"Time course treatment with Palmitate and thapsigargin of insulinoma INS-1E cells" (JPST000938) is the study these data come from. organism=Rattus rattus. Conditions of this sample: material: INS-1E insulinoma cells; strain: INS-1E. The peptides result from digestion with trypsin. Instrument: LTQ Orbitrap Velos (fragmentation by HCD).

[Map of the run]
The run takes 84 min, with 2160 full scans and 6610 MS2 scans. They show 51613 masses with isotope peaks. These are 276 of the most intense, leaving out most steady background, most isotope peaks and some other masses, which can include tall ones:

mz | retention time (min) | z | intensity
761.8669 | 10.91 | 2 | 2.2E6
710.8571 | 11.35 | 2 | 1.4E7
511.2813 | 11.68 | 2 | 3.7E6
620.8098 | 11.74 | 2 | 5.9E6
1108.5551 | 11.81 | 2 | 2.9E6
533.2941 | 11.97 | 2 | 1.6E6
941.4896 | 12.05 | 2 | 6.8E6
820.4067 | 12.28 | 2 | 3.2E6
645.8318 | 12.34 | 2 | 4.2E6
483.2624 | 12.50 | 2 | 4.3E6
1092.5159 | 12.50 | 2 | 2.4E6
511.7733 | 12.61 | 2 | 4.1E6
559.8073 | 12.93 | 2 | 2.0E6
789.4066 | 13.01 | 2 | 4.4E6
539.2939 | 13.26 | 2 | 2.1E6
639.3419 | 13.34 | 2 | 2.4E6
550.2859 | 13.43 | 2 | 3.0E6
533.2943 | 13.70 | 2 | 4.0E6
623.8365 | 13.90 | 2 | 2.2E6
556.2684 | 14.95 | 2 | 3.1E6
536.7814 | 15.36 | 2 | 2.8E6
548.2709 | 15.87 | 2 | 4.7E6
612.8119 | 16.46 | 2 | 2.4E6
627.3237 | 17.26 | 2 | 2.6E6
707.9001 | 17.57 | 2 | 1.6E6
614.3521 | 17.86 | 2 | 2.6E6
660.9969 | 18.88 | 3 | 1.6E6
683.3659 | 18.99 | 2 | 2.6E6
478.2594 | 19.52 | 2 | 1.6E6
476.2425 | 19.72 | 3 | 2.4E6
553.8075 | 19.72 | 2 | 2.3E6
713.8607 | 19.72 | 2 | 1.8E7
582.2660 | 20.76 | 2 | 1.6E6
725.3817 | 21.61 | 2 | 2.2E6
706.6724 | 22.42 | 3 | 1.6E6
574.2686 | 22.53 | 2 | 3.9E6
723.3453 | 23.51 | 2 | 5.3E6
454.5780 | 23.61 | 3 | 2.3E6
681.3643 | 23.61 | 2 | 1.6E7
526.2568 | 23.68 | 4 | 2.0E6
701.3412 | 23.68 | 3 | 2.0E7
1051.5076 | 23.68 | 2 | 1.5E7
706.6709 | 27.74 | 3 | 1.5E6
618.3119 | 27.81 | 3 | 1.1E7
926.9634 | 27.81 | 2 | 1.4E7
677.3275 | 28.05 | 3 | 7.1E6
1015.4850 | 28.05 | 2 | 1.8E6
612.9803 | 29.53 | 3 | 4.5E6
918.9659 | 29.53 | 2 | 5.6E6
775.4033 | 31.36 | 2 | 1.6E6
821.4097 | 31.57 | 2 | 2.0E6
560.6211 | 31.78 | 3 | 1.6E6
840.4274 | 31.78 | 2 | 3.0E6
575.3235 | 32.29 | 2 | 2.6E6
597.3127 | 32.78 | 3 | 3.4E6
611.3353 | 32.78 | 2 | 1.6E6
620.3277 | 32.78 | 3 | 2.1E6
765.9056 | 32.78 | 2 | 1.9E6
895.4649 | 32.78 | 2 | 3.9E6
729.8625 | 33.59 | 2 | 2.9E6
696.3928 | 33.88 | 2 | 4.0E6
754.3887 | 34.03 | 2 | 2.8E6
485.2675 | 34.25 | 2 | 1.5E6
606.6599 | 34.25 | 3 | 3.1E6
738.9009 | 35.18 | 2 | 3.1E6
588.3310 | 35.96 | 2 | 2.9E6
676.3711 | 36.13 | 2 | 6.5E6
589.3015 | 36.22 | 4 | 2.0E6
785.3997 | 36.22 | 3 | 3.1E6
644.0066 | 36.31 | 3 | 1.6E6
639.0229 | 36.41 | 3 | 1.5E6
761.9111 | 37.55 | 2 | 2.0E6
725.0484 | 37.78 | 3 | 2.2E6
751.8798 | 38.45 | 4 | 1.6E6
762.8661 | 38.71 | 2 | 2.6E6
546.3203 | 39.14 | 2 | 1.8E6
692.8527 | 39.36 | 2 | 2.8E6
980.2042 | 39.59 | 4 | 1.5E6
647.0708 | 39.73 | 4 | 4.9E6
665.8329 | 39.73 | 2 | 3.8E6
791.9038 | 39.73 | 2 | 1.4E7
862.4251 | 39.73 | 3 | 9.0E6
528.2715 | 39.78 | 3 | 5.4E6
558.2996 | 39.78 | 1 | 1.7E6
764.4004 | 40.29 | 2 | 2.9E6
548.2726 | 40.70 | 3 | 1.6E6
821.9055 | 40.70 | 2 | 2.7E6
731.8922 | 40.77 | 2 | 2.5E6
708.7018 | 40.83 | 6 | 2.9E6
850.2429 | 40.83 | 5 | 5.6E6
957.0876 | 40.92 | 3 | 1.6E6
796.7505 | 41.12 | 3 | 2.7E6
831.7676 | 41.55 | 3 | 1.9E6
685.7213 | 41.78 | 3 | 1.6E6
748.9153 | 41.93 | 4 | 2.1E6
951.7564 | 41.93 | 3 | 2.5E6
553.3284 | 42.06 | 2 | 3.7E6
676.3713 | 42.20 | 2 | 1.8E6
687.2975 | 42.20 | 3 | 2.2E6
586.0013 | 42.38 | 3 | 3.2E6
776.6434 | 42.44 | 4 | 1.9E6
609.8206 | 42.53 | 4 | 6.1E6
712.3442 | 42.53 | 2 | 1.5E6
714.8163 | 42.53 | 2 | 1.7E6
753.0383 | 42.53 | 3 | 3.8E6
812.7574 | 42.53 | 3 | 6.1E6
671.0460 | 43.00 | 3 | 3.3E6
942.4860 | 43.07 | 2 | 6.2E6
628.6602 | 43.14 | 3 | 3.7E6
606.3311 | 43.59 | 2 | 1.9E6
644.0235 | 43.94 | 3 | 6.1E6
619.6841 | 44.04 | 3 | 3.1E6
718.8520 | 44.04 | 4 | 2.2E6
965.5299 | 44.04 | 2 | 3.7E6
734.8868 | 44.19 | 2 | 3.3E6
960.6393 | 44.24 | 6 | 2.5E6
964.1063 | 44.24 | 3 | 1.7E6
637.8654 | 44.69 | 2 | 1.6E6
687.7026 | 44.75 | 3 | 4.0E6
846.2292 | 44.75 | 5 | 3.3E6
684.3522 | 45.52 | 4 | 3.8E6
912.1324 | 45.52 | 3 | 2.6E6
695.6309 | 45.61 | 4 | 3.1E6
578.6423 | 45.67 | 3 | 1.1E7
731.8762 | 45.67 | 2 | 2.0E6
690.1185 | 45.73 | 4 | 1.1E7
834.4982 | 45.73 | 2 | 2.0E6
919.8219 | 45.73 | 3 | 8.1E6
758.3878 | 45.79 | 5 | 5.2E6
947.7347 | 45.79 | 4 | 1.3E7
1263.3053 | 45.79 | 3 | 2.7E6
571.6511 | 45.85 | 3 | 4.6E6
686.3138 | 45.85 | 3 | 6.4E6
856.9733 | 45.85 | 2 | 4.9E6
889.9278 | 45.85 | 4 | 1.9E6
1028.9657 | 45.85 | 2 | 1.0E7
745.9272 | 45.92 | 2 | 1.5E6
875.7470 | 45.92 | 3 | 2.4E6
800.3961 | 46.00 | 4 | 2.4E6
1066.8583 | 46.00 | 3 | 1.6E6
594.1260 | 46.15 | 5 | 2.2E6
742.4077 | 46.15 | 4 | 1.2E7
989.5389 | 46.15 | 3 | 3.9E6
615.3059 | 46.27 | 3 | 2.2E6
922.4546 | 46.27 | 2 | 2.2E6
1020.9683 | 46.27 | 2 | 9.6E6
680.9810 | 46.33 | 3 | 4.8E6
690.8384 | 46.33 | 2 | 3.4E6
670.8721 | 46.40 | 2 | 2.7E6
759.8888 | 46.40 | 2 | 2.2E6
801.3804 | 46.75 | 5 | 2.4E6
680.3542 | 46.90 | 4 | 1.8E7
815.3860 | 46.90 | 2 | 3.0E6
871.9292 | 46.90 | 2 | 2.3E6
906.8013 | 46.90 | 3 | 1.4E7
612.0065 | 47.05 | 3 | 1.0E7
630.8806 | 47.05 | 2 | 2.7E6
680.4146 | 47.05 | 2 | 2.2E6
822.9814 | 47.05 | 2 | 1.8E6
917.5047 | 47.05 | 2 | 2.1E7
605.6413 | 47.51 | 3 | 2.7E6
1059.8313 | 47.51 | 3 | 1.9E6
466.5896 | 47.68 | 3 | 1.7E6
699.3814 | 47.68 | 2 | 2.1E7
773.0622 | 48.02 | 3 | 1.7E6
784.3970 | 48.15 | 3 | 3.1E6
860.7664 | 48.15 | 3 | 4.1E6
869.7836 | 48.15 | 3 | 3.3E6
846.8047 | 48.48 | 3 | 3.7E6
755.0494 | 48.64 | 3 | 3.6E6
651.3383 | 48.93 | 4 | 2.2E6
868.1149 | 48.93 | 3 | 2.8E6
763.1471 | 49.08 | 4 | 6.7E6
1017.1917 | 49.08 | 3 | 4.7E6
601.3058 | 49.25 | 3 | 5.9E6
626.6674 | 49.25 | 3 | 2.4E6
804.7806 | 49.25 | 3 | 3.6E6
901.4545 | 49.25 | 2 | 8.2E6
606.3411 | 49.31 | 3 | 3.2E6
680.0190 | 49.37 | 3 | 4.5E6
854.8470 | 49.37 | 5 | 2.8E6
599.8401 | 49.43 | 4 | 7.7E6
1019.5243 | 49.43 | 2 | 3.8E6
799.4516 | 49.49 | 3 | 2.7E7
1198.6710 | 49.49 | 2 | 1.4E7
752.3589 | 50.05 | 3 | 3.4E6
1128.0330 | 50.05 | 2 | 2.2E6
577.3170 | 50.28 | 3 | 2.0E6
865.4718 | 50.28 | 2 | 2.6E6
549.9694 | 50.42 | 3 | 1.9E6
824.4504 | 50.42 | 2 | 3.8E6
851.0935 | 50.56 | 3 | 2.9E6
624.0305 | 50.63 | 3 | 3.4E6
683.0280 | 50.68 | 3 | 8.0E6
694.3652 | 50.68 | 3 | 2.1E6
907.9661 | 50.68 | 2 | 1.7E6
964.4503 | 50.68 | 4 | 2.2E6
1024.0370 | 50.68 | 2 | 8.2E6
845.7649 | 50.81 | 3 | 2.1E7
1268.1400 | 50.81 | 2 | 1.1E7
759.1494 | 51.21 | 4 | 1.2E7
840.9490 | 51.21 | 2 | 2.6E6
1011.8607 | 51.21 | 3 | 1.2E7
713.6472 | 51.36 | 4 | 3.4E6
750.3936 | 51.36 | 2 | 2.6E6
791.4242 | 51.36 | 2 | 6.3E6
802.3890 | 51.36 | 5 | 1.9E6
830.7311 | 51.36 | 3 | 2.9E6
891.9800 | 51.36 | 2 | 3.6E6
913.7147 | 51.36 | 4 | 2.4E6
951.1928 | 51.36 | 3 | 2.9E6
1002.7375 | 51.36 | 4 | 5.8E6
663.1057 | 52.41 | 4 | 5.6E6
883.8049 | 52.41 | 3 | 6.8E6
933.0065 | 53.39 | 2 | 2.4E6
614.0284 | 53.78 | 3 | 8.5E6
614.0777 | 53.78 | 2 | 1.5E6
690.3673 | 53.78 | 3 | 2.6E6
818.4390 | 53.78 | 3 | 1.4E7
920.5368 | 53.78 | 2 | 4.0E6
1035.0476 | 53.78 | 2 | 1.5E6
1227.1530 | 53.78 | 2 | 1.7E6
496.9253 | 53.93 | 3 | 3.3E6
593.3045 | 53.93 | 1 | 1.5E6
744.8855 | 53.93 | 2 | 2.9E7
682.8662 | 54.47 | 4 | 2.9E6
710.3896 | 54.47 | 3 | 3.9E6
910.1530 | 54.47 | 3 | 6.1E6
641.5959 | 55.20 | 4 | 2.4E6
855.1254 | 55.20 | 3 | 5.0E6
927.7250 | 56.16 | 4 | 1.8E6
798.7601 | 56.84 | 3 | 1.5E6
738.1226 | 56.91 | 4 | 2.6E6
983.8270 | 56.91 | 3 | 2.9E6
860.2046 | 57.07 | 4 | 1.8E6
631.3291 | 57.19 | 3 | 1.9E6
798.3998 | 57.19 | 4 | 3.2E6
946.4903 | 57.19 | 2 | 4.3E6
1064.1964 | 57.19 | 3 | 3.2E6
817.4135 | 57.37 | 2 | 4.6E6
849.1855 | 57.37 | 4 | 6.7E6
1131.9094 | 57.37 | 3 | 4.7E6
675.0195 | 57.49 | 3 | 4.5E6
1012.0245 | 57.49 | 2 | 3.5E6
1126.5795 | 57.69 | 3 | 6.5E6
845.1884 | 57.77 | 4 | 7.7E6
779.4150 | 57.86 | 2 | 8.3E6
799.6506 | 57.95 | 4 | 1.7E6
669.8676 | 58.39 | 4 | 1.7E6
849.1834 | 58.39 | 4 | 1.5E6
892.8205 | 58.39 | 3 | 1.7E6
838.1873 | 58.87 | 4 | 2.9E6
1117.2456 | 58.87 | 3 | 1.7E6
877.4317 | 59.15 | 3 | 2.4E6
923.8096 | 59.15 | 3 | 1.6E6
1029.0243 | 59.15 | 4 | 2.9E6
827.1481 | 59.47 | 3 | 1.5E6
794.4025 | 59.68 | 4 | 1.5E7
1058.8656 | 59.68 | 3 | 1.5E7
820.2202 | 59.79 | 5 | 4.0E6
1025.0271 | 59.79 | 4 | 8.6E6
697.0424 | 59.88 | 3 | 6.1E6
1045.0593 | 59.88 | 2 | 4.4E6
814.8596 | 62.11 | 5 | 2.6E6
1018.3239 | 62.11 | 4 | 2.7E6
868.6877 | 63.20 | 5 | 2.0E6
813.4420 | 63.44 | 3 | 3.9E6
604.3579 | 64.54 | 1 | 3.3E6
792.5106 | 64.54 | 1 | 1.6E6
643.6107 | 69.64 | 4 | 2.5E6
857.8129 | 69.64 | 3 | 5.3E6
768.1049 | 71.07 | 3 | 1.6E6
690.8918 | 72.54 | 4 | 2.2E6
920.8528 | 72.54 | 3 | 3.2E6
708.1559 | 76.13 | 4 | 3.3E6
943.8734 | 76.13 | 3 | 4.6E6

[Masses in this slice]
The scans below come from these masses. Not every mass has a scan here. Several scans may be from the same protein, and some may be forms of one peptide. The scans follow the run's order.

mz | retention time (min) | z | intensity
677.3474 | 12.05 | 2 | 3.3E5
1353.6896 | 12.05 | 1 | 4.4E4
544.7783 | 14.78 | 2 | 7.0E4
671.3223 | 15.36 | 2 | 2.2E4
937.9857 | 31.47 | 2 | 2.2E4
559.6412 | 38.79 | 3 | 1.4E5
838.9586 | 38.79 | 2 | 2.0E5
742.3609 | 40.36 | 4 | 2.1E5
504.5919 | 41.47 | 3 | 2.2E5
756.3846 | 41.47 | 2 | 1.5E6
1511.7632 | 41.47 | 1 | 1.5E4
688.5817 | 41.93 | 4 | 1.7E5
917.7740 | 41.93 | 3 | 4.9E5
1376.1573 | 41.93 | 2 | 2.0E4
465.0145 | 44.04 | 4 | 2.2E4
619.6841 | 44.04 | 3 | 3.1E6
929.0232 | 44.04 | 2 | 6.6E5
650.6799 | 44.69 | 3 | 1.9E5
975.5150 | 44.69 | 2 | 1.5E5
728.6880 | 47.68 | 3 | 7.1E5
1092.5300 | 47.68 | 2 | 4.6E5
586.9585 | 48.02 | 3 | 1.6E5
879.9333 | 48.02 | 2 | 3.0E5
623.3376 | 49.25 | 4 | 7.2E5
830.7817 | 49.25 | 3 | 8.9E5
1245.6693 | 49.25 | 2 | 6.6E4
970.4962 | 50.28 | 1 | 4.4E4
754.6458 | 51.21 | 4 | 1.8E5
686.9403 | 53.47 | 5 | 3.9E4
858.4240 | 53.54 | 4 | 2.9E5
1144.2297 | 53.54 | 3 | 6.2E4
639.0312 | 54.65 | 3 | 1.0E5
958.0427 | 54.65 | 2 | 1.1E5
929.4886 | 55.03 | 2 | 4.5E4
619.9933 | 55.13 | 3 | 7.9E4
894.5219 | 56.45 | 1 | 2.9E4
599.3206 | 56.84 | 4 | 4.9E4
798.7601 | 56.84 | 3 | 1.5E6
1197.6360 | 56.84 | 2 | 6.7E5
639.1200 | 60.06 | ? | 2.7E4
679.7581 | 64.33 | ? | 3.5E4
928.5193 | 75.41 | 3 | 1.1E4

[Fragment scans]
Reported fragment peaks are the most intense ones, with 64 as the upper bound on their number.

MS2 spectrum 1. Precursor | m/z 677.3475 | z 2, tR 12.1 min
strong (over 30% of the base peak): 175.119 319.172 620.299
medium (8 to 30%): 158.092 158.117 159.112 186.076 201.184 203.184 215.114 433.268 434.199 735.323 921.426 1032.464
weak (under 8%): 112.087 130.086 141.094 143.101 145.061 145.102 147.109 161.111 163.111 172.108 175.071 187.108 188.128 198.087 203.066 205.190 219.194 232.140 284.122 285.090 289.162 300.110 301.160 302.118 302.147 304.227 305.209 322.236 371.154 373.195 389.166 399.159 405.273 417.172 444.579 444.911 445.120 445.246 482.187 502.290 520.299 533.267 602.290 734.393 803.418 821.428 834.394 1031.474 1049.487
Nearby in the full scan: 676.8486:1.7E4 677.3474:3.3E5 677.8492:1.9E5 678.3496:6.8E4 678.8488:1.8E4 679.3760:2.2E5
First choice: (itraq8)-QSVDSVDSGR (confidence 0.99)
Interpreted peaks:
175.119 → y1
232.140 → y2
319.172 → y3
434.199 → y4
533.267 → y5
620.299 → y6
735.323 → y7
834.394 → y8
921.426 → y9
433.268 → b1
520.299 → b2
734.393 → b4
821.428 → b5
158.092 → y1-NH3
215.114 → y2-NH3
301.160 → y3-H2O
302.147 → y3-NH3
417.172 → y4-NH3
602.290 → y6-H2O
502.290 → b2-H2O
803.418 → b5-H2O
405.273 → a1
145.061 → int(SG)
159.112 → int(SV-CO)
175.071 → int(DS-CO)
187.108 → int(SV)
203.066 → int(DS)
389.166 → int(SVDS)
112.087 → Imm-R-NH3
305.209 → whole tag

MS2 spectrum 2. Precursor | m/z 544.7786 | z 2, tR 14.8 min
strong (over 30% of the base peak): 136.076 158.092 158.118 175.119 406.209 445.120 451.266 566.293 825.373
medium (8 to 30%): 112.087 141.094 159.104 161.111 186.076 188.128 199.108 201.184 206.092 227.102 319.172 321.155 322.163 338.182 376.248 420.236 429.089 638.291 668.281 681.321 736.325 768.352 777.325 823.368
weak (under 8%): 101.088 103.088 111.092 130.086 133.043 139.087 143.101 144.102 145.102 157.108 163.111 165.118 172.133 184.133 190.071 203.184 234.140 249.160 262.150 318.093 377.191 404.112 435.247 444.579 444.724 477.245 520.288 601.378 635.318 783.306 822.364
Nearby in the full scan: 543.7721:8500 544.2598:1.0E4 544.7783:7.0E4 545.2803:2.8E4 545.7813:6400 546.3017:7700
First choice: unassigned

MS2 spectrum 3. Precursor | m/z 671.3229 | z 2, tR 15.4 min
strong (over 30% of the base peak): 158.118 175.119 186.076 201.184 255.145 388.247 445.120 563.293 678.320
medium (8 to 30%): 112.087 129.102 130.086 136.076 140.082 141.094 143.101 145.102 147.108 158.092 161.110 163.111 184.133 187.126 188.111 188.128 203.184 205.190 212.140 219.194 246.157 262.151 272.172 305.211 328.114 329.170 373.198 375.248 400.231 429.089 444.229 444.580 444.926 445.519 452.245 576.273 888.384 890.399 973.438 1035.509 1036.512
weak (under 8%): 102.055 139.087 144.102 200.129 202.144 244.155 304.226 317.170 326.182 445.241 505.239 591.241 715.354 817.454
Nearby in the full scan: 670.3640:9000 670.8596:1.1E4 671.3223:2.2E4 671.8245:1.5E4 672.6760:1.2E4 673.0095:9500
First choice: (itraq8)-M(ox)PDDYGAPR (confidence 0.99)
Interpreted peaks:
175.119 → y1
272.172 → y2
400.231 → y4
563.293 → y5
678.320 → y6
890.399 → y8
452.245 → b1
158.092 → y1-NH3
255.145 → y2-NH3
326.182 → y3-NH3
715.354 → b4-CH4SO
328.114 → int(PDD)
112.087 → Imm-R-NH3
136.076 → Imm-Y
305.211 → whole tag

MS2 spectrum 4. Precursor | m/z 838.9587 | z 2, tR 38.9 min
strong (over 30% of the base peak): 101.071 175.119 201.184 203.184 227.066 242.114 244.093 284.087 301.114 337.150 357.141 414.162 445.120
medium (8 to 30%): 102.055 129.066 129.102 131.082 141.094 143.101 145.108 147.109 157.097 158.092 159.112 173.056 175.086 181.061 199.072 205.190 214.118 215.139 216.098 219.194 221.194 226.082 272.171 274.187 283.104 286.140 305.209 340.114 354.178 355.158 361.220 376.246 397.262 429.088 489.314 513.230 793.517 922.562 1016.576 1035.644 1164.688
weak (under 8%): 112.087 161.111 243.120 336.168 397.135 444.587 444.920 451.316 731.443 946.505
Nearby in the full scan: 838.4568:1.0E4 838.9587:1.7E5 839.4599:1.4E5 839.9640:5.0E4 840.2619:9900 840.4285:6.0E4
First choice: (ac)-AQDGVELEK(itraq8)SVR (confidence 0.99)
Interpreted peaks:
175.119 → y1
274.187 → y2
361.220 → y3
793.517 → y4
922.562 → y5
1035.644 → y6
1164.688 → y7
242.114 → b2
357.141 → b3
414.162 → b4
513.230 → b5
158.092 → y1-NH3
340.114 → b3-NH3
397.135 → b4-NH3
214.118 → a2
286.140 → int(GVE)
301.114 → int(QDG)
101.071 → Imm-Q
102.055 → Imm-E
112.087 → Imm-R-NH3
305.209 → whole tag
243.120 → b2 M+1

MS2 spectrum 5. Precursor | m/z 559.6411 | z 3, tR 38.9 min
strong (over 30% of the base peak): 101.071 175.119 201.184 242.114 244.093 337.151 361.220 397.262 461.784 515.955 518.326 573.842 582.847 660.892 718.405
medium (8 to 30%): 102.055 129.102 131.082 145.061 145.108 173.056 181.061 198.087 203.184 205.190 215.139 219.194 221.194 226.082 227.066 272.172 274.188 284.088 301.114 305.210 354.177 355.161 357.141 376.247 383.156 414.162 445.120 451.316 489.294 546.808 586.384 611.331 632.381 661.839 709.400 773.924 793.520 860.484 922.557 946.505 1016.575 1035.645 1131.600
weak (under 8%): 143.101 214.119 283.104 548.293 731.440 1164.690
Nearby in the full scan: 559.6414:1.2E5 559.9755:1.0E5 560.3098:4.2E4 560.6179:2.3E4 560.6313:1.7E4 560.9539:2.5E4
Same neutral mass as scan 4, in a different charge state and at about the same time. The peaks in common include that scan's b4, y1, y2, y3, y4, y5, y6 and y7.
First choice: (ac)-AQDGVELEK(itraq8)SVR (confidence 0.99)
Interpreted peaks:
175.119 → y1
274.188 → y2
361.220 → y3
793.520 → y4
397.262 → y4^2
922.557 → y5
461.784 → y5^2
1035.645 → y6
518.326 → y6^2
1164.690 → y7
582.847 → y7^2
632.381 → y8^2
660.892 → y9^2
718.405 → y10^2
242.114 → b2
357.141 → b3
414.162 → b4
573.842 → y7-H2O^2
709.400 → y10-H2O^2
773.924 → y11-NH3^2
214.119 → a2
145.061 → int(DG-CO)
173.056 → int(DG)
244.093 → int(QD)
301.114 → int(QDG)
101.071 → Imm-Q
102.055 → Imm-E
305.210 → whole tag

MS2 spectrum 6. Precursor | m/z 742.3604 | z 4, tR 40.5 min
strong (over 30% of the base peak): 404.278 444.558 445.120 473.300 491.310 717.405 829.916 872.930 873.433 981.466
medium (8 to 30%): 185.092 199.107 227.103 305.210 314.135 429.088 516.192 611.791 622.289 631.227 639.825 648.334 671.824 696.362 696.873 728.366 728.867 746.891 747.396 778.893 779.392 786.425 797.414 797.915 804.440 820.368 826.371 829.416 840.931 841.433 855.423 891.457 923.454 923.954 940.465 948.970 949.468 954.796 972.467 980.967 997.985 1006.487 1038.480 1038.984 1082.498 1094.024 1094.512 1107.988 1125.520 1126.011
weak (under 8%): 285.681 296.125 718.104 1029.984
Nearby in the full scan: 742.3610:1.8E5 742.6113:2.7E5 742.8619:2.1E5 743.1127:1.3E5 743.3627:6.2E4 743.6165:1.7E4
First choice: (itraq8)-VSPESSDDTSTTIVYRM(ox)ESLGERS (confidence 0.99)
Interpreted peaks:
648.334 → y6
622.289 → y10^2
671.824 → y11^2
728.366 → y12^2
778.893 → y13^2
829.416 → y14^2
872.930 → y15^2
923.454 → y16^2
980.967 → y17^2
1038.480 → y18^2
1125.520 → y20^2
404.278 → b1
491.310 → b2
717.405 → b4
804.440 → b5
1006.487 → b7
639.825 → y11-CH4SO^2
696.362 → y12-CH4SO^2
746.891 → y13-CH4SO^2
797.414 → y14-CH4SO^2
840.931 → y15-CH4SO^2
891.457 → y16-CH4SO^2
948.970 → y17-CH4SO^2
972.467 → y17-NH3^2
473.300 → b2-H2O
786.425 → b5-H2O
185.092 → int(SP)
199.107 → int(PE-CO)
227.103 → int(PE)
296.125 → int(SPE-H2O)
314.135 → int(SPE)
516.192 → int(PESSD)
631.227 → int(PESSDD)
305.210 → whole tag
696.873 → y12-CH4SO^2 M+1
728.867 → y12^2 M+1
747.396 → y13-CH4SO^2 M+1
779.392 → y13^2 M+1
797.915 → y14-CH4SO^2 M+1
829.916 → y14^2 M+1
841.433 → y15-CH4SO^2 M+1
873.433 → y15^2 M+1
923.954 → y16^2 M+1
949.468 → y17-CH4SO^2 M+1
981.466 → y17^2 M+1
1038.984 → y18^2 M+1
1126.011 → y20^2 M+1

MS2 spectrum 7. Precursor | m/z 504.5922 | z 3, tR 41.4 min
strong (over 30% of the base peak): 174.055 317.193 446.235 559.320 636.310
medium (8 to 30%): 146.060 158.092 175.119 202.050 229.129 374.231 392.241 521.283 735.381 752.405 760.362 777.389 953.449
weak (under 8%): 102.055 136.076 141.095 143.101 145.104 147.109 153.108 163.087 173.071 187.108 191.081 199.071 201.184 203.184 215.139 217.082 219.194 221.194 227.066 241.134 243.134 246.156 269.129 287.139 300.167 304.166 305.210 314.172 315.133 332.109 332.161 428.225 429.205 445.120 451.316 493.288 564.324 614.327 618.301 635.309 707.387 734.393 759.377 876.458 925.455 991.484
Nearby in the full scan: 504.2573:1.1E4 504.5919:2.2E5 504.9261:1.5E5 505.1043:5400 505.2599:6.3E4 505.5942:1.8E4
First choice: (itraq8)-SEDVW(diox)LEAAR (confidence 0.90)
Interpreted peaks:
175.119 → y1
246.156 → y2
317.193 → y3
446.235 → y4
559.320 → y5
777.389 → y6
876.458 → y7
991.484 → y8
392.241 → b1
521.283 → b2
636.310 → b3
735.381 → b4
953.449 → b5
158.092 → y1-NH3
229.129 → y2-NH3
300.167 → y3-NH3
428.225 → y4-H2O
429.205 → y4-NH3
759.377 → y6-H2O
760.362 → y6-NH3
618.301 → b3-H2O
493.288 → a2
707.387 → a4
925.455 → a5
215.139 → int(LE-CO)
243.134 → int(LE)
304.166 → int(W(diox)L-CO)
314.172 → int(LEA)
332.161 → int(W(diox)L)
102.055 → Imm-E
305.210 → whole tag

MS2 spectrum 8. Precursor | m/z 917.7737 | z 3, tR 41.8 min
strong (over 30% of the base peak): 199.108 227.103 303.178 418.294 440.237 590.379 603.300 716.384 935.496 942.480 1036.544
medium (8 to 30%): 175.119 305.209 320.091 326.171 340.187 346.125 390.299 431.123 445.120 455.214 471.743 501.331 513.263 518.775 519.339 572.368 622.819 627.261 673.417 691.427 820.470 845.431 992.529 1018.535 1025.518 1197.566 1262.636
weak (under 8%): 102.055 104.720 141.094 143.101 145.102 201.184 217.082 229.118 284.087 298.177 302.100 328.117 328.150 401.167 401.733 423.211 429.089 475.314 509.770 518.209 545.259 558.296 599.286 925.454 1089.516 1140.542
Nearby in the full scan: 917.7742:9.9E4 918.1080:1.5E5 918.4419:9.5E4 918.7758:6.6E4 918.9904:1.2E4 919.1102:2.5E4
First choice: (itraq8)-ITATEDTPEVEGDM(ox)PELYHQR (confidence 0.99)
Interpreted peaks:
175.119 → y1
303.178 → y2
440.237 → y3
603.300 → y4
716.384 → y5
845.431 → y6
423.211 → y6^2
942.480 → y7
471.743 → y7^2
1089.516 → y8
545.259 → y8^2
418.294 → b1
519.339 → b2
590.379 → b3
691.427 → b4
820.470 → b5
935.496 → b6
1036.544 → b7
1262.636 → b9
925.454 → y7-NH3
1025.518 → y8-CH4SO
513.263 → y8-CH4SO^2
1140.542 → y9-CH4SO
1197.566 → y10-CH4SO
501.331 → b2-H2O
572.368 → b3-H2O
673.417 → b4-H2O
1018.535 → b7-H2O
390.299 → a1
199.108 → int(TP)
217.082 → int(DT)
227.103 → int(PE)
229.118 → int(EV)
284.087 → int(EGD-H2O)
302.100 → int(EGD)
320.091 → int(GDM(ox))
326.171 → int(PEV)
328.117 → int(TED-H2O)
328.150 → int(TPE)
340.187 → int(PEL)
346.125 → int(TED)
401.167 → int(VEGD)
455.214 → int(PEVE)
627.261 → int(PEVEGD)
102.055 → Imm-E
305.209 → whole tag

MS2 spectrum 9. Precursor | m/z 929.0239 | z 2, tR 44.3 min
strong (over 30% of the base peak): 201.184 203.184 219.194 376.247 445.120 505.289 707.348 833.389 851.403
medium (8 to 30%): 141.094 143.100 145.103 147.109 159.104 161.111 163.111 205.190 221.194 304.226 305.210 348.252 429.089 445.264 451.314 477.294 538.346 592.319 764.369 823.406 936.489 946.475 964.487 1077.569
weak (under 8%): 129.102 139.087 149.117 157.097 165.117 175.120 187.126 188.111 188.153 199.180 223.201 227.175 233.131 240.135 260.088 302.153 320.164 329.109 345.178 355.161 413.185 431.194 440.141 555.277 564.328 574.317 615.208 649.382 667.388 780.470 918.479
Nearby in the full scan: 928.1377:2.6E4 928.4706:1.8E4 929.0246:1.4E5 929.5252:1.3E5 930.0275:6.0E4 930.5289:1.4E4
First choice: (itraq8)-AESDGSLLLESK(itraq8) (confidence 0.99)
Interpreted peaks:
451.314 → y1
538.346 → y2
667.388 → y3
780.470 → y4
376.247 → b1
505.289 → b2
592.319 → b3
707.348 → b4
764.369 → b5
851.403 → b6
964.487 → b7
1077.569 → b8
649.382 → y3-H2O
574.317 → b3-H2O
833.389 → b6-H2O
946.475 → b7-H2O
348.252 → a1
477.294 → a2
564.328 → a3
823.406 → a6
936.489 → a7
260.088 → int(SDG)
305.210 → whole tag

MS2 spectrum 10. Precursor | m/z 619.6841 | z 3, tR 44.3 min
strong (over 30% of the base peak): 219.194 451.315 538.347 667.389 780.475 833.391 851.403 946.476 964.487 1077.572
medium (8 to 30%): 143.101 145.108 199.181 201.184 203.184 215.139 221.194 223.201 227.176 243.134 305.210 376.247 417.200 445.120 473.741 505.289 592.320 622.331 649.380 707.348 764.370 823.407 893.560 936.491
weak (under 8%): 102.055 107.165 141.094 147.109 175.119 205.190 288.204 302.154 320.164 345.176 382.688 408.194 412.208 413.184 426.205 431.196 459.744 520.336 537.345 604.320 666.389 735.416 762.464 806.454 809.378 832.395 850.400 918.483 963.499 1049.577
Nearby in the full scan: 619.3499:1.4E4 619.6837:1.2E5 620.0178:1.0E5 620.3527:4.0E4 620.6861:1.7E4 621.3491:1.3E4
The same neutral mass as scan 9, at another charge and at about the same time. Shared peaks include scan 9's b5, b6, b7, b8, y1, y2, y3 and y4.
First choice: (itraq8)-AESDGSLLLESK(itraq8) (confidence 0.99)
Interpreted peaks:
451.315 → y1
538.347 → y2
667.389 → y3
780.475 → y4
893.560 → y5
376.247 → b1
505.289 → b2
592.320 → b3
707.348 → b4
764.370 → b5
851.403 → b6
964.487 → b7
1077.572 → b8
520.336 → y2-H2O
649.380 → y3-H2O
762.464 → y4-H2O
833.391 → b6-H2O
946.476 → b7-H2O
823.407 → a6
936.491 → a7
1049.577 → a8
199.181 → int(LL-CO)
215.139 → int(LE-CO)
227.176 → int(LL)
243.134 → int(LE)
102.055 → Imm-E
305.210 → whole tag

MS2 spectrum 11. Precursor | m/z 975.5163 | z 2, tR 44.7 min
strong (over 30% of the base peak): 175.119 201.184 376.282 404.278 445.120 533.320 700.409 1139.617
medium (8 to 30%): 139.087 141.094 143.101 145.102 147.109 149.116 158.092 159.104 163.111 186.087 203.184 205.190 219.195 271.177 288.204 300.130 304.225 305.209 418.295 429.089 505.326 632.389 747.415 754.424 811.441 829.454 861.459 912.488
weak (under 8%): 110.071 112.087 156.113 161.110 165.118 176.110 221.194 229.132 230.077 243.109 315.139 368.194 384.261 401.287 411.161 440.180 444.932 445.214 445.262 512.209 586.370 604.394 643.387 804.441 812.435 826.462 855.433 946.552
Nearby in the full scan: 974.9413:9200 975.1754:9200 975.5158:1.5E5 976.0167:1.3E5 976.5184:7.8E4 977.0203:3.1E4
First choice: (itraq8)-VEVDGGIM(ox)EGGGQILR (confidence 0.99)
Interpreted peaks:
175.119 → y1
288.204 → y2
401.287 → y3
586.370 → y5
643.387 → y6
700.409 → y7
829.454 → y8
404.278 → b1
533.320 → b2
632.389 → b3
747.415 → b4
804.441 → b5
861.459 → b6
158.092 → y1-NH3
271.177 → y2-NH3
384.261 → y3-NH3
811.441 → y8-H2O
812.435 → y8-NH3
912.488 → y9-CH4SO
1139.617 → y12-CH4SO
376.282 → a1
505.326 → a2
604.394 → a3
186.087 → int(GQ)
230.077 → int(DGG)
243.109 → int(GGQ)
300.130 → int(GGGQ)
112.087 → Imm-R-NH3
305.209 → whole tag

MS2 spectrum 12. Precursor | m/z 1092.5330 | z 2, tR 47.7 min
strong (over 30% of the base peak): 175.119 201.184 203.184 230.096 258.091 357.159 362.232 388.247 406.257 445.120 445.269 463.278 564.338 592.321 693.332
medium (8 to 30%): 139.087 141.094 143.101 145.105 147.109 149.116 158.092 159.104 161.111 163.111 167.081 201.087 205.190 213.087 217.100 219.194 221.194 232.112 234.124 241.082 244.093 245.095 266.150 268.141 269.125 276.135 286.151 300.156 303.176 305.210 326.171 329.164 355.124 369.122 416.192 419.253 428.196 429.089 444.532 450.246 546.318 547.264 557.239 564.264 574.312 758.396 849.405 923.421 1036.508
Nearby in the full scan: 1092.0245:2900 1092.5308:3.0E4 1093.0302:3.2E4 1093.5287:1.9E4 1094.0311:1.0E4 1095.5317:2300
First choice: (itraq8)-TGEPC(cam)VAELTEENFQR (confidence 0.99)
Interpreted peaks:
175.119 → y1
303.176 → y2
450.246 → y3
693.332 → y5
923.421 → y7
1036.508 → y8
406.257 → b1
463.278 → b2
592.321 → b3
849.405 → b5
158.092 → y1-NH3
286.151 → y2-NH3
547.264 → y4-NH3
445.269 → b2-H2O
574.312 → b3-H2O
564.338 → a3
300.156 → int(VAE)
357.159 → int(PC(cam)V)
428.196 → int(PC(cam)VA)
557.239 → int(PC(cam)VAE)
305.210 → whole tag

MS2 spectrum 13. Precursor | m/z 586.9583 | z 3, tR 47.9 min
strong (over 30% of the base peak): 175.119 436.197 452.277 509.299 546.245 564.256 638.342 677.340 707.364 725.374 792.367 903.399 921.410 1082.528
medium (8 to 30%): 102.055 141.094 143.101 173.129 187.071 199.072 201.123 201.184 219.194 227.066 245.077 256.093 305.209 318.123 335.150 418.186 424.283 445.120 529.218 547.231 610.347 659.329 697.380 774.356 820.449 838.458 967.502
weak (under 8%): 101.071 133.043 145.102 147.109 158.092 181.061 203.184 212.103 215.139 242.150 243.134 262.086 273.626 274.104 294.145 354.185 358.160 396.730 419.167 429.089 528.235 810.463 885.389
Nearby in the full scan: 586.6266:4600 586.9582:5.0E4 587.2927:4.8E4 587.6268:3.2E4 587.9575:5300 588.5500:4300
First choice: (itraq8)-FGESIEDLQTC(cam)R (confidence 0.99)
Interpreted peaks:
175.119 → y1
335.150 → y2
436.197 → y3
564.256 → y4
677.340 → y5
792.367 → y6
921.410 → y7
452.277 → b1
509.299 → b2
638.342 → b3
725.374 → b4
838.458 → b5
967.502 → b6
1082.528 → b7
158.092 → y1-NH3
318.123 → y2-NH3
418.186 → y3-H2O
419.167 → y3-NH3
546.245 → y4-H2O
547.231 → y4-NH3
273.626 → y4-H2O^2
659.329 → y5-H2O
774.356 → y6-H2O
903.399 → y7-H2O
707.364 → b4-H2O
820.449 → b5-H2O
424.283 → a1
610.347 → a3
697.380 → a4
810.463 → a5
173.129 → int(SI-CO)
187.071 → int(GE)
201.123 → int(SI)
215.139 → int(IE-CO)
227.066 → int(ED-H2O)
242.150 → int(LQ)
243.134 → int(IE)
245.077 → int(ED)
256.093 → int(GES-H2O)
262.086 → int(TC(cam))
274.104 → int(GES)
358.160 → int(IED)
101.071 → Imm-Q
102.055 → Imm-E
133.043 → Imm-C(cam)
305.209 → whole tag

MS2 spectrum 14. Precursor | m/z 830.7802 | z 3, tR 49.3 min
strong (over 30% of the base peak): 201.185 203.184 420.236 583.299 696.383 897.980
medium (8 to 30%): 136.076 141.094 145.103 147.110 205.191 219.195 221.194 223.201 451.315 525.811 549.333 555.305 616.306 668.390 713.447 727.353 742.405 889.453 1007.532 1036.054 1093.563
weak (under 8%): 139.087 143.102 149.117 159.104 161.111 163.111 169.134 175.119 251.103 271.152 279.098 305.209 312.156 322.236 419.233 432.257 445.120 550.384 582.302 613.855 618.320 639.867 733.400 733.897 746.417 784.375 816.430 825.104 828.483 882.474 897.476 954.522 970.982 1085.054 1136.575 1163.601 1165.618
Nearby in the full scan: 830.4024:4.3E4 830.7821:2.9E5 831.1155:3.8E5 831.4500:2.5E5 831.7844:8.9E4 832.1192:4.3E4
First choice: (itraq8)-DYIPVDQEELRDYVK(itraq8) (confidence 0.99)
Interpreted peaks:
451.315 → y1
550.384 → y2
713.447 → y3
828.483 → y4
549.333 → y6^2
613.855 → y7^2
742.405 → y9^2
897.980 → y12^2
954.522 → y13^2
1036.054 → y14^2
420.236 → b1
583.299 → b2
696.383 → b3
1007.532 → b6
889.453 → b12^2
970.982 → b13^2
733.400 → y9-H2O^2
733.897 → y9-NH3^2
555.305 → a2
668.390 → a3
825.104 → precursor-NH3^3
251.103 → int(DY-CO)
279.098 → int(DY)
312.156 → int(PVD)
136.076 → Imm-Y
305.209 → whole tag

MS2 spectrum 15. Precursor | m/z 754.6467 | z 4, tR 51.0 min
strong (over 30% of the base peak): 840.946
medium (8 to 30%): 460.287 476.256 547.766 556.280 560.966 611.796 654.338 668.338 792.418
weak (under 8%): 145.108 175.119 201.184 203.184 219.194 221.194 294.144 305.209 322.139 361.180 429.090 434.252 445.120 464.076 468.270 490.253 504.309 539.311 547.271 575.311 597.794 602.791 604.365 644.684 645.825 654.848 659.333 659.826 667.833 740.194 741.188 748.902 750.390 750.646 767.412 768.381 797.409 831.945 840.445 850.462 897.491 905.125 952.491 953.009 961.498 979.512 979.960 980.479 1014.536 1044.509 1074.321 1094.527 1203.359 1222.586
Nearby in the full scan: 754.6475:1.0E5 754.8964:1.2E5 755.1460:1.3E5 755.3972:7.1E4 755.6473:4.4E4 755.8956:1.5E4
First choice: (itraq8)-YADLT(-h2o)EDQLPSC(cam)ESLK(itraq8)DTIAR (confidence 0.55); or (itraq8)-YADLTE(-h2o)DQLPSC(cam)ESLK(itraq8)DTIAR (confidence 0.20); or (itraq8)-YADLTED(-h2o)QLPSC(cam)ESLK(itraq8)DTIAR (confidence 0.10)
Interpreted peaks (top candidate):
175.119 → y1
460.287 → y4
575.311 → y5
504.309 → y6^2
604.365 → y8^2
748.902 → y10^2
792.418 → y11^2
840.946 → y12^2
560.966 → y12^3
897.491 → y13^2
750.390 → y17^3
468.270 → b1
539.311 → b2
654.338 → b3
767.412 → b4
850.462 → b5
979.512 → b6
1094.527 → b7
1222.586 → b8
831.945 → y12-H2O^2
953.009 → y14-NH3^2
305.209 → whole tag

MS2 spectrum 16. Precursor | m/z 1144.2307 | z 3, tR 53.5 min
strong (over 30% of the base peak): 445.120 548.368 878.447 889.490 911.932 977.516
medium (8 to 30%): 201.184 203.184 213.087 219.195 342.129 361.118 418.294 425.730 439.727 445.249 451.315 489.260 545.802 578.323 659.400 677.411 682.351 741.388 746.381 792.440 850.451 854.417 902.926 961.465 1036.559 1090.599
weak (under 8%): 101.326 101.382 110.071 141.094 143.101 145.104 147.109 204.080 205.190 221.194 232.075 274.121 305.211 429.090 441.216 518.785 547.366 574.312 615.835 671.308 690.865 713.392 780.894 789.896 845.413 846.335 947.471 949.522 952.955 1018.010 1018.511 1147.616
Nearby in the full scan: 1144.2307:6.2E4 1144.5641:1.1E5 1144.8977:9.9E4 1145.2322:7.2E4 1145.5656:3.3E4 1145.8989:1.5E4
First choice: (itraq8)-LC(cam)YHVLGTDQSEDVLC(cam)AEFPDEPK(itraq8) (confidence 0.99)
Interpreted peaks:
451.315 → y1
548.368 → y2
677.411 → y3
792.440 → y4
889.490 → y5
445.249 → y5^2
1036.559 → y6
518.785 → y6^2
418.294 → b1
578.323 → b2
741.388 → b3
878.447 → b4
439.727 → b4^2
977.516 → b5
489.260 → b5^2
1090.599 → b6
545.802 → b6^2
1147.616 → b7
574.312 → b7^2
682.351 → b9^2
746.381 → b10^2
789.896 → b11^2
854.417 → b12^2
911.932 → b13^2
961.465 → b14^2
1018.010 → b15^2
659.400 → y3-H2O
615.835 → b8-H2O^2
780.894 → b11-H2O^2
845.413 → b12-H2O^2
902.926 → b13-H2O^2
952.955 → b14-NH3^2
713.392 → a3
850.451 → a4
949.522 → a5
204.080 → int(C(cam)A-CO)
213.087 → int(PD)
232.075 → int(C(cam)A)
274.121 → int(LC(cam))
342.129 → int(PDE)
361.118 → int(C(cam)AE)
110.071 → Imm-H
305.211 → whole tag
1018.511 → b15^2 M+1

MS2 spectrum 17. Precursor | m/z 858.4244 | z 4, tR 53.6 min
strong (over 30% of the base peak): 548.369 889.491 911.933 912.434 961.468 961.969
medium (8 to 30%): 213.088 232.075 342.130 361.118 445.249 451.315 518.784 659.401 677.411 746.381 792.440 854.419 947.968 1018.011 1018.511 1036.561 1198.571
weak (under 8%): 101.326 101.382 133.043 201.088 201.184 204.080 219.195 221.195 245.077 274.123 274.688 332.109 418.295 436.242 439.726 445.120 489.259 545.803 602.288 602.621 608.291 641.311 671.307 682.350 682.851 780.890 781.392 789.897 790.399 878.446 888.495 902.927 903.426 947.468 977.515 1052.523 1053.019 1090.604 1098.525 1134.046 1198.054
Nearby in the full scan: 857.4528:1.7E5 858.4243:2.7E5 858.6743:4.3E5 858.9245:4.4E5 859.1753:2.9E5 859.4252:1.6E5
The same neutral mass as scan 16, in a different charge state and at about the same time. Shared peaks include that scan's y1, y2, y3, y4, y5, y5^2, y6 and y6^2.
First choice: (itraq8)-LC(cam)YHVLGTDQSEDVLC(cam)AEFPDEPK(itraq8) (confidence 0.99)
Interpreted peaks:
451.315 → y1
548.369 → y2
274.688 → y2^2
677.411 → y3
792.440 → y4
889.491 → y5
445.249 → y5^2
1036.561 → y6
518.784 → y6^2
418.295 → b1
878.446 → b4
439.726 → b4^2
977.515 → b5
489.259 → b5^2
1090.604 → b6
545.803 → b6^2
682.350 → b9^2
746.381 → b10^2
789.897 → b11^2
854.419 → b12^2
911.933 → b13^2
961.468 → b14^2
1018.011 → b15^2
1198.054 → b18^2
659.401 → y3-H2O
436.242 → y5-H2O^2
780.890 → b11-H2O^2
902.927 → b13-H2O^2
903.426 → b13-NH3^2
201.088 → int(AE)
204.080 → int(C(cam)A-CO)
213.088 → int(PD)
232.075 → int(C(cam)A)
245.077 → int(ED)
274.123 → int(LC(cam))
332.109 → int(SED)
342.130 → int(PDE)
361.118 → int(C(cam)AE)
133.043 → Imm-C(cam)
682.851 → b9^2 M+1
781.392 → b11-H2O^2 M+1
790.399 → b11^2 M+1
912.434 → b13^2 M+1
961.969 → b14^2 M+1
1018.511 → b15^2 M+1
1198.571 → b18^2 M+1

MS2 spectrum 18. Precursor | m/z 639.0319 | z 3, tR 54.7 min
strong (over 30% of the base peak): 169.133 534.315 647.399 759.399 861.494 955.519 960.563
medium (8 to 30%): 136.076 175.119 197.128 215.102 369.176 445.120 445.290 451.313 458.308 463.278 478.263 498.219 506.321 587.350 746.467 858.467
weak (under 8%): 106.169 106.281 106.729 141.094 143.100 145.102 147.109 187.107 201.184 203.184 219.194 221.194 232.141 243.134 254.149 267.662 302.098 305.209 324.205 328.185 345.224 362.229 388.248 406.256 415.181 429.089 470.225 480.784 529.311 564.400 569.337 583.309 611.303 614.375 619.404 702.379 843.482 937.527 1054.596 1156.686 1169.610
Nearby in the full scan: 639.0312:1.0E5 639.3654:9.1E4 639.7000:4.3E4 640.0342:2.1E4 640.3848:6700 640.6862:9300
First choice: (itraq8)-TGAIVDVPVGDELLGR (confidence 0.99)
Interpreted peaks:
175.119 → y1
232.141 → y2
345.224 → y3
458.308 → y4
587.350 → y5
702.379 → y6
759.399 → y7
858.467 → y8
955.519 → y9
478.263 → y9^2
1054.596 → y10
1169.610 → y11
406.256 → b1
463.278 → b2
534.315 → b3
647.399 → b4
746.467 → b5
861.494 → b6
960.563 → b7
1156.686 → b9
569.337 → y5-H2O
843.482 → b6-H2O
506.321 → a3
619.404 → a4
169.133 → int(VP-CO)
187.107 → int(VD-CO)
197.128 → int(VP)
215.102 → int(VD)
243.134 → int(EL)
254.149 → int(PVG)
302.098 → int(GDE)
328.185 → int(IVD)
369.176 → int(PVGD)
415.181 → int(GDEL)
498.219 → int(PVGDE)
611.303 → int(PVGDEL)
305.209 → whole tag

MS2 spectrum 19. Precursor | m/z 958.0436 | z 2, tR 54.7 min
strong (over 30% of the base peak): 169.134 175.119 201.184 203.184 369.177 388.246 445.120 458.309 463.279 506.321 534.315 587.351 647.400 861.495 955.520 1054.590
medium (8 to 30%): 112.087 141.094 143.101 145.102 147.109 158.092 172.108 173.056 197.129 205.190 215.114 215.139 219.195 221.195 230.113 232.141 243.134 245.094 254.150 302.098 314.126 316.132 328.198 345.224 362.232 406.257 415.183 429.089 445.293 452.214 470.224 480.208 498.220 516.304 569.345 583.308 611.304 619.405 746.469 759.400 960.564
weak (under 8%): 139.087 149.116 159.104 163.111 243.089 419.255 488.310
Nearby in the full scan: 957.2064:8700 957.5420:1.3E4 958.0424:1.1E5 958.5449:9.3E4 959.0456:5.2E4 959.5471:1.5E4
The same neutral mass as scan 18, in a different charge state and at about the same time. Shared peaks include that scan's y1, y2, y3, y4, y5, y7, y9 and y10.
First choice: (itraq8)-TGAIVDVPVGDELLGR (confidence 0.99)
Interpreted peaks:
175.119 → y1
232.141 → y2
345.224 → y3
458.309 → y4
587.351 → y5
759.400 → y7
955.520 → y9
1054.590 → y10
406.257 → b1
463.279 → b2
534.315 → b3
647.400 → b4
746.469 → b5
861.495 → b6
960.564 → b7
158.092 → y1-NH3
215.114 → y2-NH3
328.198 → y3-NH3
569.345 → y5-H2O
516.304 → b3-H2O
506.321 → a3
619.405 → a4
169.134 → int(VP-CO)
173.056 → int(GD)
197.129 → int(VP)
215.139 → int(EL-CO)
243.134 → int(EL)
254.150 → int(PVG)
302.098 → int(GDE)
369.177 → int(PVGD)
415.183 → int(GDEL)
498.220 → int(PVGDE)
611.304 → int(PVGDEL)
112.087 → Imm-R-NH3

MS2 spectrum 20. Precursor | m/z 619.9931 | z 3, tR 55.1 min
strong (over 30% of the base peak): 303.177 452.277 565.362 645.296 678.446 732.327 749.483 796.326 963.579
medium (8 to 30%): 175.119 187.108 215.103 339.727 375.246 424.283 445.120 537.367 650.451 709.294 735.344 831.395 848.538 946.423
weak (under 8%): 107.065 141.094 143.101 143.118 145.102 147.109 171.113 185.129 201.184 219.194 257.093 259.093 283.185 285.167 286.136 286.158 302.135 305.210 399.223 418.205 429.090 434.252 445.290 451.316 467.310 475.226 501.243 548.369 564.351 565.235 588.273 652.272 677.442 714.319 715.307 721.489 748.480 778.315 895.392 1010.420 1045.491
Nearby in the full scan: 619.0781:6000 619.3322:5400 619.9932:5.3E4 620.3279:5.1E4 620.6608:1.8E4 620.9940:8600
First choice: (itraq8)-FLLAVDVSGSM(ox)DQR (confidence 0.99)
Interpreted peaks:
175.119 → y1
303.177 → y2
418.205 → y3
565.235 → y4
652.272 → y5
709.294 → y6
796.326 → y7
895.392 → y8
1010.420 → y9
452.277 → b1
565.362 → b2
678.446 → b3
749.483 → b4
848.538 → b5
963.579 → b6
285.167 → y2-H2O
501.243 → y4-CH4SO
588.273 → y5-CH4SO
645.296 → y6-CH4SO
732.327 → y7-CH4SO
778.315 → y7-H2O
831.395 → y8-CH4SO
946.423 → y9-CH4SO
1045.491 → y10-CH4SO
424.283 → a1
537.367 → a2
650.451 → a3
721.489 → a4
143.118 → int(AV-CO)
171.113 → int(AV)
185.129 → int(LA)
187.108 → int(VS)
215.103 → int(VD)
286.136 → int(AVD)
302.135 → int(DVS)
399.223 → int(LAVD)
305.210 → whole tag

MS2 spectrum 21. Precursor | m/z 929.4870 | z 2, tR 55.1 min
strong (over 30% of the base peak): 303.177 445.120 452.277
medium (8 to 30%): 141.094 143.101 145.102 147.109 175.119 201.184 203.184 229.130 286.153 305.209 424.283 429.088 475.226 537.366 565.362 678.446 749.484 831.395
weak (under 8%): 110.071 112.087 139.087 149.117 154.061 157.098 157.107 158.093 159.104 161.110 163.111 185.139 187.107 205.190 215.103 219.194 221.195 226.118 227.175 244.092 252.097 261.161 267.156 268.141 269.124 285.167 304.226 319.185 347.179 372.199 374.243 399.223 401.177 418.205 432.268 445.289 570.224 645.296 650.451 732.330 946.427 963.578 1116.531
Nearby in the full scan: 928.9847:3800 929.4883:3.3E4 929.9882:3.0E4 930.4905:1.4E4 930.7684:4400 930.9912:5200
The same neutral mass as scan 20, in a different charge state and at about the same time. Shared peaks include scan 20's b1, b2, b3, b4, b6, y1, y2 and y3.
First choice: (itraq8)-FLLAVDVSGSM(ox)DQR (confidence 0.99)
Interpreted peaks:
175.119 → y1
303.177 → y2
418.205 → y3
452.277 → b1
565.362 → b2
678.446 → b3
749.484 → b4
963.578 → b6
157.107 → y1-H2O
158.093 → y1-NH3
285.167 → y2-H2O
286.153 → y2-NH3
401.177 → y3-NH3
645.296 → y6-CH4SO
732.330 → y7-CH4SO
831.395 → y8-CH4SO
946.427 → y9-CH4SO
1116.531 → y11-CH4SO
424.283 → a1
537.366 → a2
650.451 → a3
187.107 → int(VS)
215.103 → int(VD)
227.175 → int(LL)
244.092 → int(DQ)
399.223 → int(LAVD)
112.087 → Imm-R-NH3
305.209 → whole tag

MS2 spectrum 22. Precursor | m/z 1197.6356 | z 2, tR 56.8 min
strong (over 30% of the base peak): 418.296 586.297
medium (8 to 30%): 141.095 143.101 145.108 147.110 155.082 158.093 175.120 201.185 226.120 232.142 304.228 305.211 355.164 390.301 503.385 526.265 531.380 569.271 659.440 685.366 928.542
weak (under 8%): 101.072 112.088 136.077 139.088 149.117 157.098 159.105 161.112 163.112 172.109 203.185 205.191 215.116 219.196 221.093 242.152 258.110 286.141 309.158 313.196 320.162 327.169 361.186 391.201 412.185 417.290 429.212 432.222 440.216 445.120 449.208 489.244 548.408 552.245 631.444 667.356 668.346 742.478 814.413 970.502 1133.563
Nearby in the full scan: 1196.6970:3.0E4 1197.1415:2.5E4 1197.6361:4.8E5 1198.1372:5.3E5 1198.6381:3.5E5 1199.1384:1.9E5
First choice: (itraq8)-LLQM(ox)ADVAVYGVEVPGAEGR (confidence 0.99)
Interpreted peaks:
175.120 → y1
232.142 → y2
361.186 → y3
432.222 → y4
489.244 → y5
586.297 → y6
685.366 → y7
814.413 → y8
970.502 → y10
1133.563 → y11
418.296 → b1
531.380 → b2
659.440 → b3
158.093 → y1-NH3
215.116 → y2-NH3
569.271 → y6-NH3
667.356 → y7-H2O
668.346 → y7-NH3
742.478 → b4-CH4SO
928.542 → b6-CH4SO
390.301 → a1
503.385 → a2
631.444 → a3
155.082 → int(PG)
157.098 → int(GV)
221.093 → int(YG)
226.120 → int(PGA)
242.152 → int(LQ)
258.110 → int(GAE)
286.141 → int(ADV)
320.162 → int(VYG)
355.164 → int(PGAE)
391.201 → int(AVYG)
412.185 → int(PGAEG)
449.208 → int(YGVE)
101.072 → Imm-Q
112.088 → Imm-R-NH3
136.077 → Imm-Y
305.211 → whole tag

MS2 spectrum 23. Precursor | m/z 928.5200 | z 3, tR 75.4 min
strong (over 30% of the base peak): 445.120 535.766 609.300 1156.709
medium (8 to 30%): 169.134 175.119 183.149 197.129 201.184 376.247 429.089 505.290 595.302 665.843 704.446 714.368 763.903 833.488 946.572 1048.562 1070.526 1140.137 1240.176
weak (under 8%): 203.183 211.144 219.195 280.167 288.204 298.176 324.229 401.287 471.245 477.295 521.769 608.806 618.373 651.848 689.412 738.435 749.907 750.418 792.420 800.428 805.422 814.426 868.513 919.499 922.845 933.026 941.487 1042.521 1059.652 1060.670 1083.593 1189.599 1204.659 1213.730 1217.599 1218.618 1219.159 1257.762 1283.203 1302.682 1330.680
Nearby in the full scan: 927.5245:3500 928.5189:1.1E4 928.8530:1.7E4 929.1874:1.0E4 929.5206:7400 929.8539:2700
First choice: unknown

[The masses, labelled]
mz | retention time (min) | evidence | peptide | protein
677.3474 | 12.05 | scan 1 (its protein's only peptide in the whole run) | (itraq8)-QSVDSVDSGR | Eloa (rests on one peptide)
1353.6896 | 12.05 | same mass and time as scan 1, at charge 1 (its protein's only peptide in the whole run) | (itraq8)-QSVDSVDSGR | Eloa (rests on one peptide)
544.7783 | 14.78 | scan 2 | unknown | -
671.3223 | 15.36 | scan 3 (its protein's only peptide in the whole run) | (itraq8)-M(ox)PDDYGAPR | Fcf1 (rests on one peptide)
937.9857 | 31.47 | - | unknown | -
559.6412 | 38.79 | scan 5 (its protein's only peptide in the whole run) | (ac)-AQDGVELEK(itraq8)SVR | Shfl (rests on one peptide)
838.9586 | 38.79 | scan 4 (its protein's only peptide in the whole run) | (ac)-AQDGVELEK(itraq8)SVR | Shfl (rests on one peptide)
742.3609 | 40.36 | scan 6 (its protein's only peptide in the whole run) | (itraq8)-VSPESSDDTSTTIVYRM(ox)ESLGERS | Gls (rests on one peptide)
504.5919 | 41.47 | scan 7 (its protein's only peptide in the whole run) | (itraq8)-SEDVW(diox)LEAAR | Prpf6 (rests on one peptide)
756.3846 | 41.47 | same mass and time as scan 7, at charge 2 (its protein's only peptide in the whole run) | (itraq8)-SEDVW(diox)LEAAR | Prpf6 (rests on one peptide)
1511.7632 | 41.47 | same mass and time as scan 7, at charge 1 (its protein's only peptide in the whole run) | (itraq8)-SEDVW(diox)LEAAR | Prpf6 (rests on one peptide)
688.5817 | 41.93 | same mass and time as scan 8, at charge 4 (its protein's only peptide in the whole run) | (itraq8)-ITATEDTPEVEGDM(ox)PELYHQR | Kifbp (rests on one peptide)
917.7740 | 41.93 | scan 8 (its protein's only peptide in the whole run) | (itraq8)-ITATEDTPEVEGDM(ox)PELYHQR | Kifbp (rests on one peptide)
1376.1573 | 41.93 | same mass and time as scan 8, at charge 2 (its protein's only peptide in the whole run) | (itraq8)-ITATEDTPEVEGDM(ox)PELYHQR | Kifbp (rests on one peptide)
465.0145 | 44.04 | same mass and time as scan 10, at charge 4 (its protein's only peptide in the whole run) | (itraq8)-AESDGSLLLESK(itraq8) | Ppp4r3b (rests on one peptide)
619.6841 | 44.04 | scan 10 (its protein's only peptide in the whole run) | (itraq8)-AESDGSLLLESK(itraq8) | Ppp4r3b (rests on one peptide)
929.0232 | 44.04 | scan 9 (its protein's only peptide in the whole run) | (itraq8)-AESDGSLLLESK(itraq8) | Ppp4r3b (rests on one peptide)
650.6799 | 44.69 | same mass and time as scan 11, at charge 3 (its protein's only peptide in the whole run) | (itraq8)-VEVDGGIM(ox)EGGGQILR | Rtca (rests on one peptide)
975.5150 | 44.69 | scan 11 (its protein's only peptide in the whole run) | (itraq8)-VEVDGGIM(ox)EGGGQILR | Rtca (rests on one peptide)
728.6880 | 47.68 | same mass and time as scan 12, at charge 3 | (itraq8)-TGEPC(cam)VAELTEENFQR | Erc1
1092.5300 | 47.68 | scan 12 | (itraq8)-TGEPC(cam)VAELTEENFQR | Erc1
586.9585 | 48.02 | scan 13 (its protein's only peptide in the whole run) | (itraq8)-FGESIEDLQTC(cam)R | Pigx (rests on one peptide)
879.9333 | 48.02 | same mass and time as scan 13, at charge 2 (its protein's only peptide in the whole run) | (itraq8)-FGESIEDLQTC(cam)R | Pigx (rests on one peptide)
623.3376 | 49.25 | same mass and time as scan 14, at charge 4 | (itraq8)-DYIPVDQEELRDYVK(itraq8) | Dync1h1
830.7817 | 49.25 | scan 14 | (itraq8)-DYIPVDQEELRDYVK(itraq8) | Dync1h1
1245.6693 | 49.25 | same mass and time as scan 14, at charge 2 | (itraq8)-DYIPVDQEELRDYVK(itraq8) | Dync1h1
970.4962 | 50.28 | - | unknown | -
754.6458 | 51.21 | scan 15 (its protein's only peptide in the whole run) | (itraq8)-YADLT(-h2o)EDQLPSC(cam)ESLK(itraq8)DTIAR (site uncertain) | Pgam1 (rests on one peptide)
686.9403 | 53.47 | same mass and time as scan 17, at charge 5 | (itraq8)-LC(cam)YHVLGTDQSEDVLC(cam)AEFPDEPK(itraq8) | Prep
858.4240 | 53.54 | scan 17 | (itraq8)-LC(cam)YHVLGTDQSEDVLC(cam)AEFPDEPK(itraq8) | Prep
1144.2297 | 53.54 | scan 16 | (itraq8)-LC(cam)YHVLGTDQSEDVLC(cam)AEFPDEPK(itraq8) | Prep
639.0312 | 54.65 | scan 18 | (itraq8)-TGAIVDVPVGDELLGR | Atp5f1a
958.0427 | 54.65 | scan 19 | (itraq8)-TGAIVDVPVGDELLGR | Atp5f1a
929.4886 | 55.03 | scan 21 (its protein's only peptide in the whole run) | (itraq8)-FLLAVDVSGSM(ox)DQR | Ro60 (rests on one peptide)
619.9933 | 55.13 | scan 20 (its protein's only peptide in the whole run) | (itraq8)-FLLAVDVSGSM(ox)DQR | Ro60 (rests on one peptide)
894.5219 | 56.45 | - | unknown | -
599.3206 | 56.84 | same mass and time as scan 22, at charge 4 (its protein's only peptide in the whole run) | (itraq8)-LLQM(ox)ADVAVYGVEVPGAEGR | Slc27a4 (rests on one peptide)
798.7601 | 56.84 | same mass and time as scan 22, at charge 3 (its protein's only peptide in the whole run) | (itraq8)-LLQM(ox)ADVAVYGVEVPGAEGR | Slc27a4 (rests on one peptide)
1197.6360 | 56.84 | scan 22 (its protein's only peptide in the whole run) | (itraq8)-LLQM(ox)ADVAVYGVEVPGAEGR | Slc27a4 (rests on one peptide)
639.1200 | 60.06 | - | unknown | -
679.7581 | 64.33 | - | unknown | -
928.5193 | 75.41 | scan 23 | unknown | -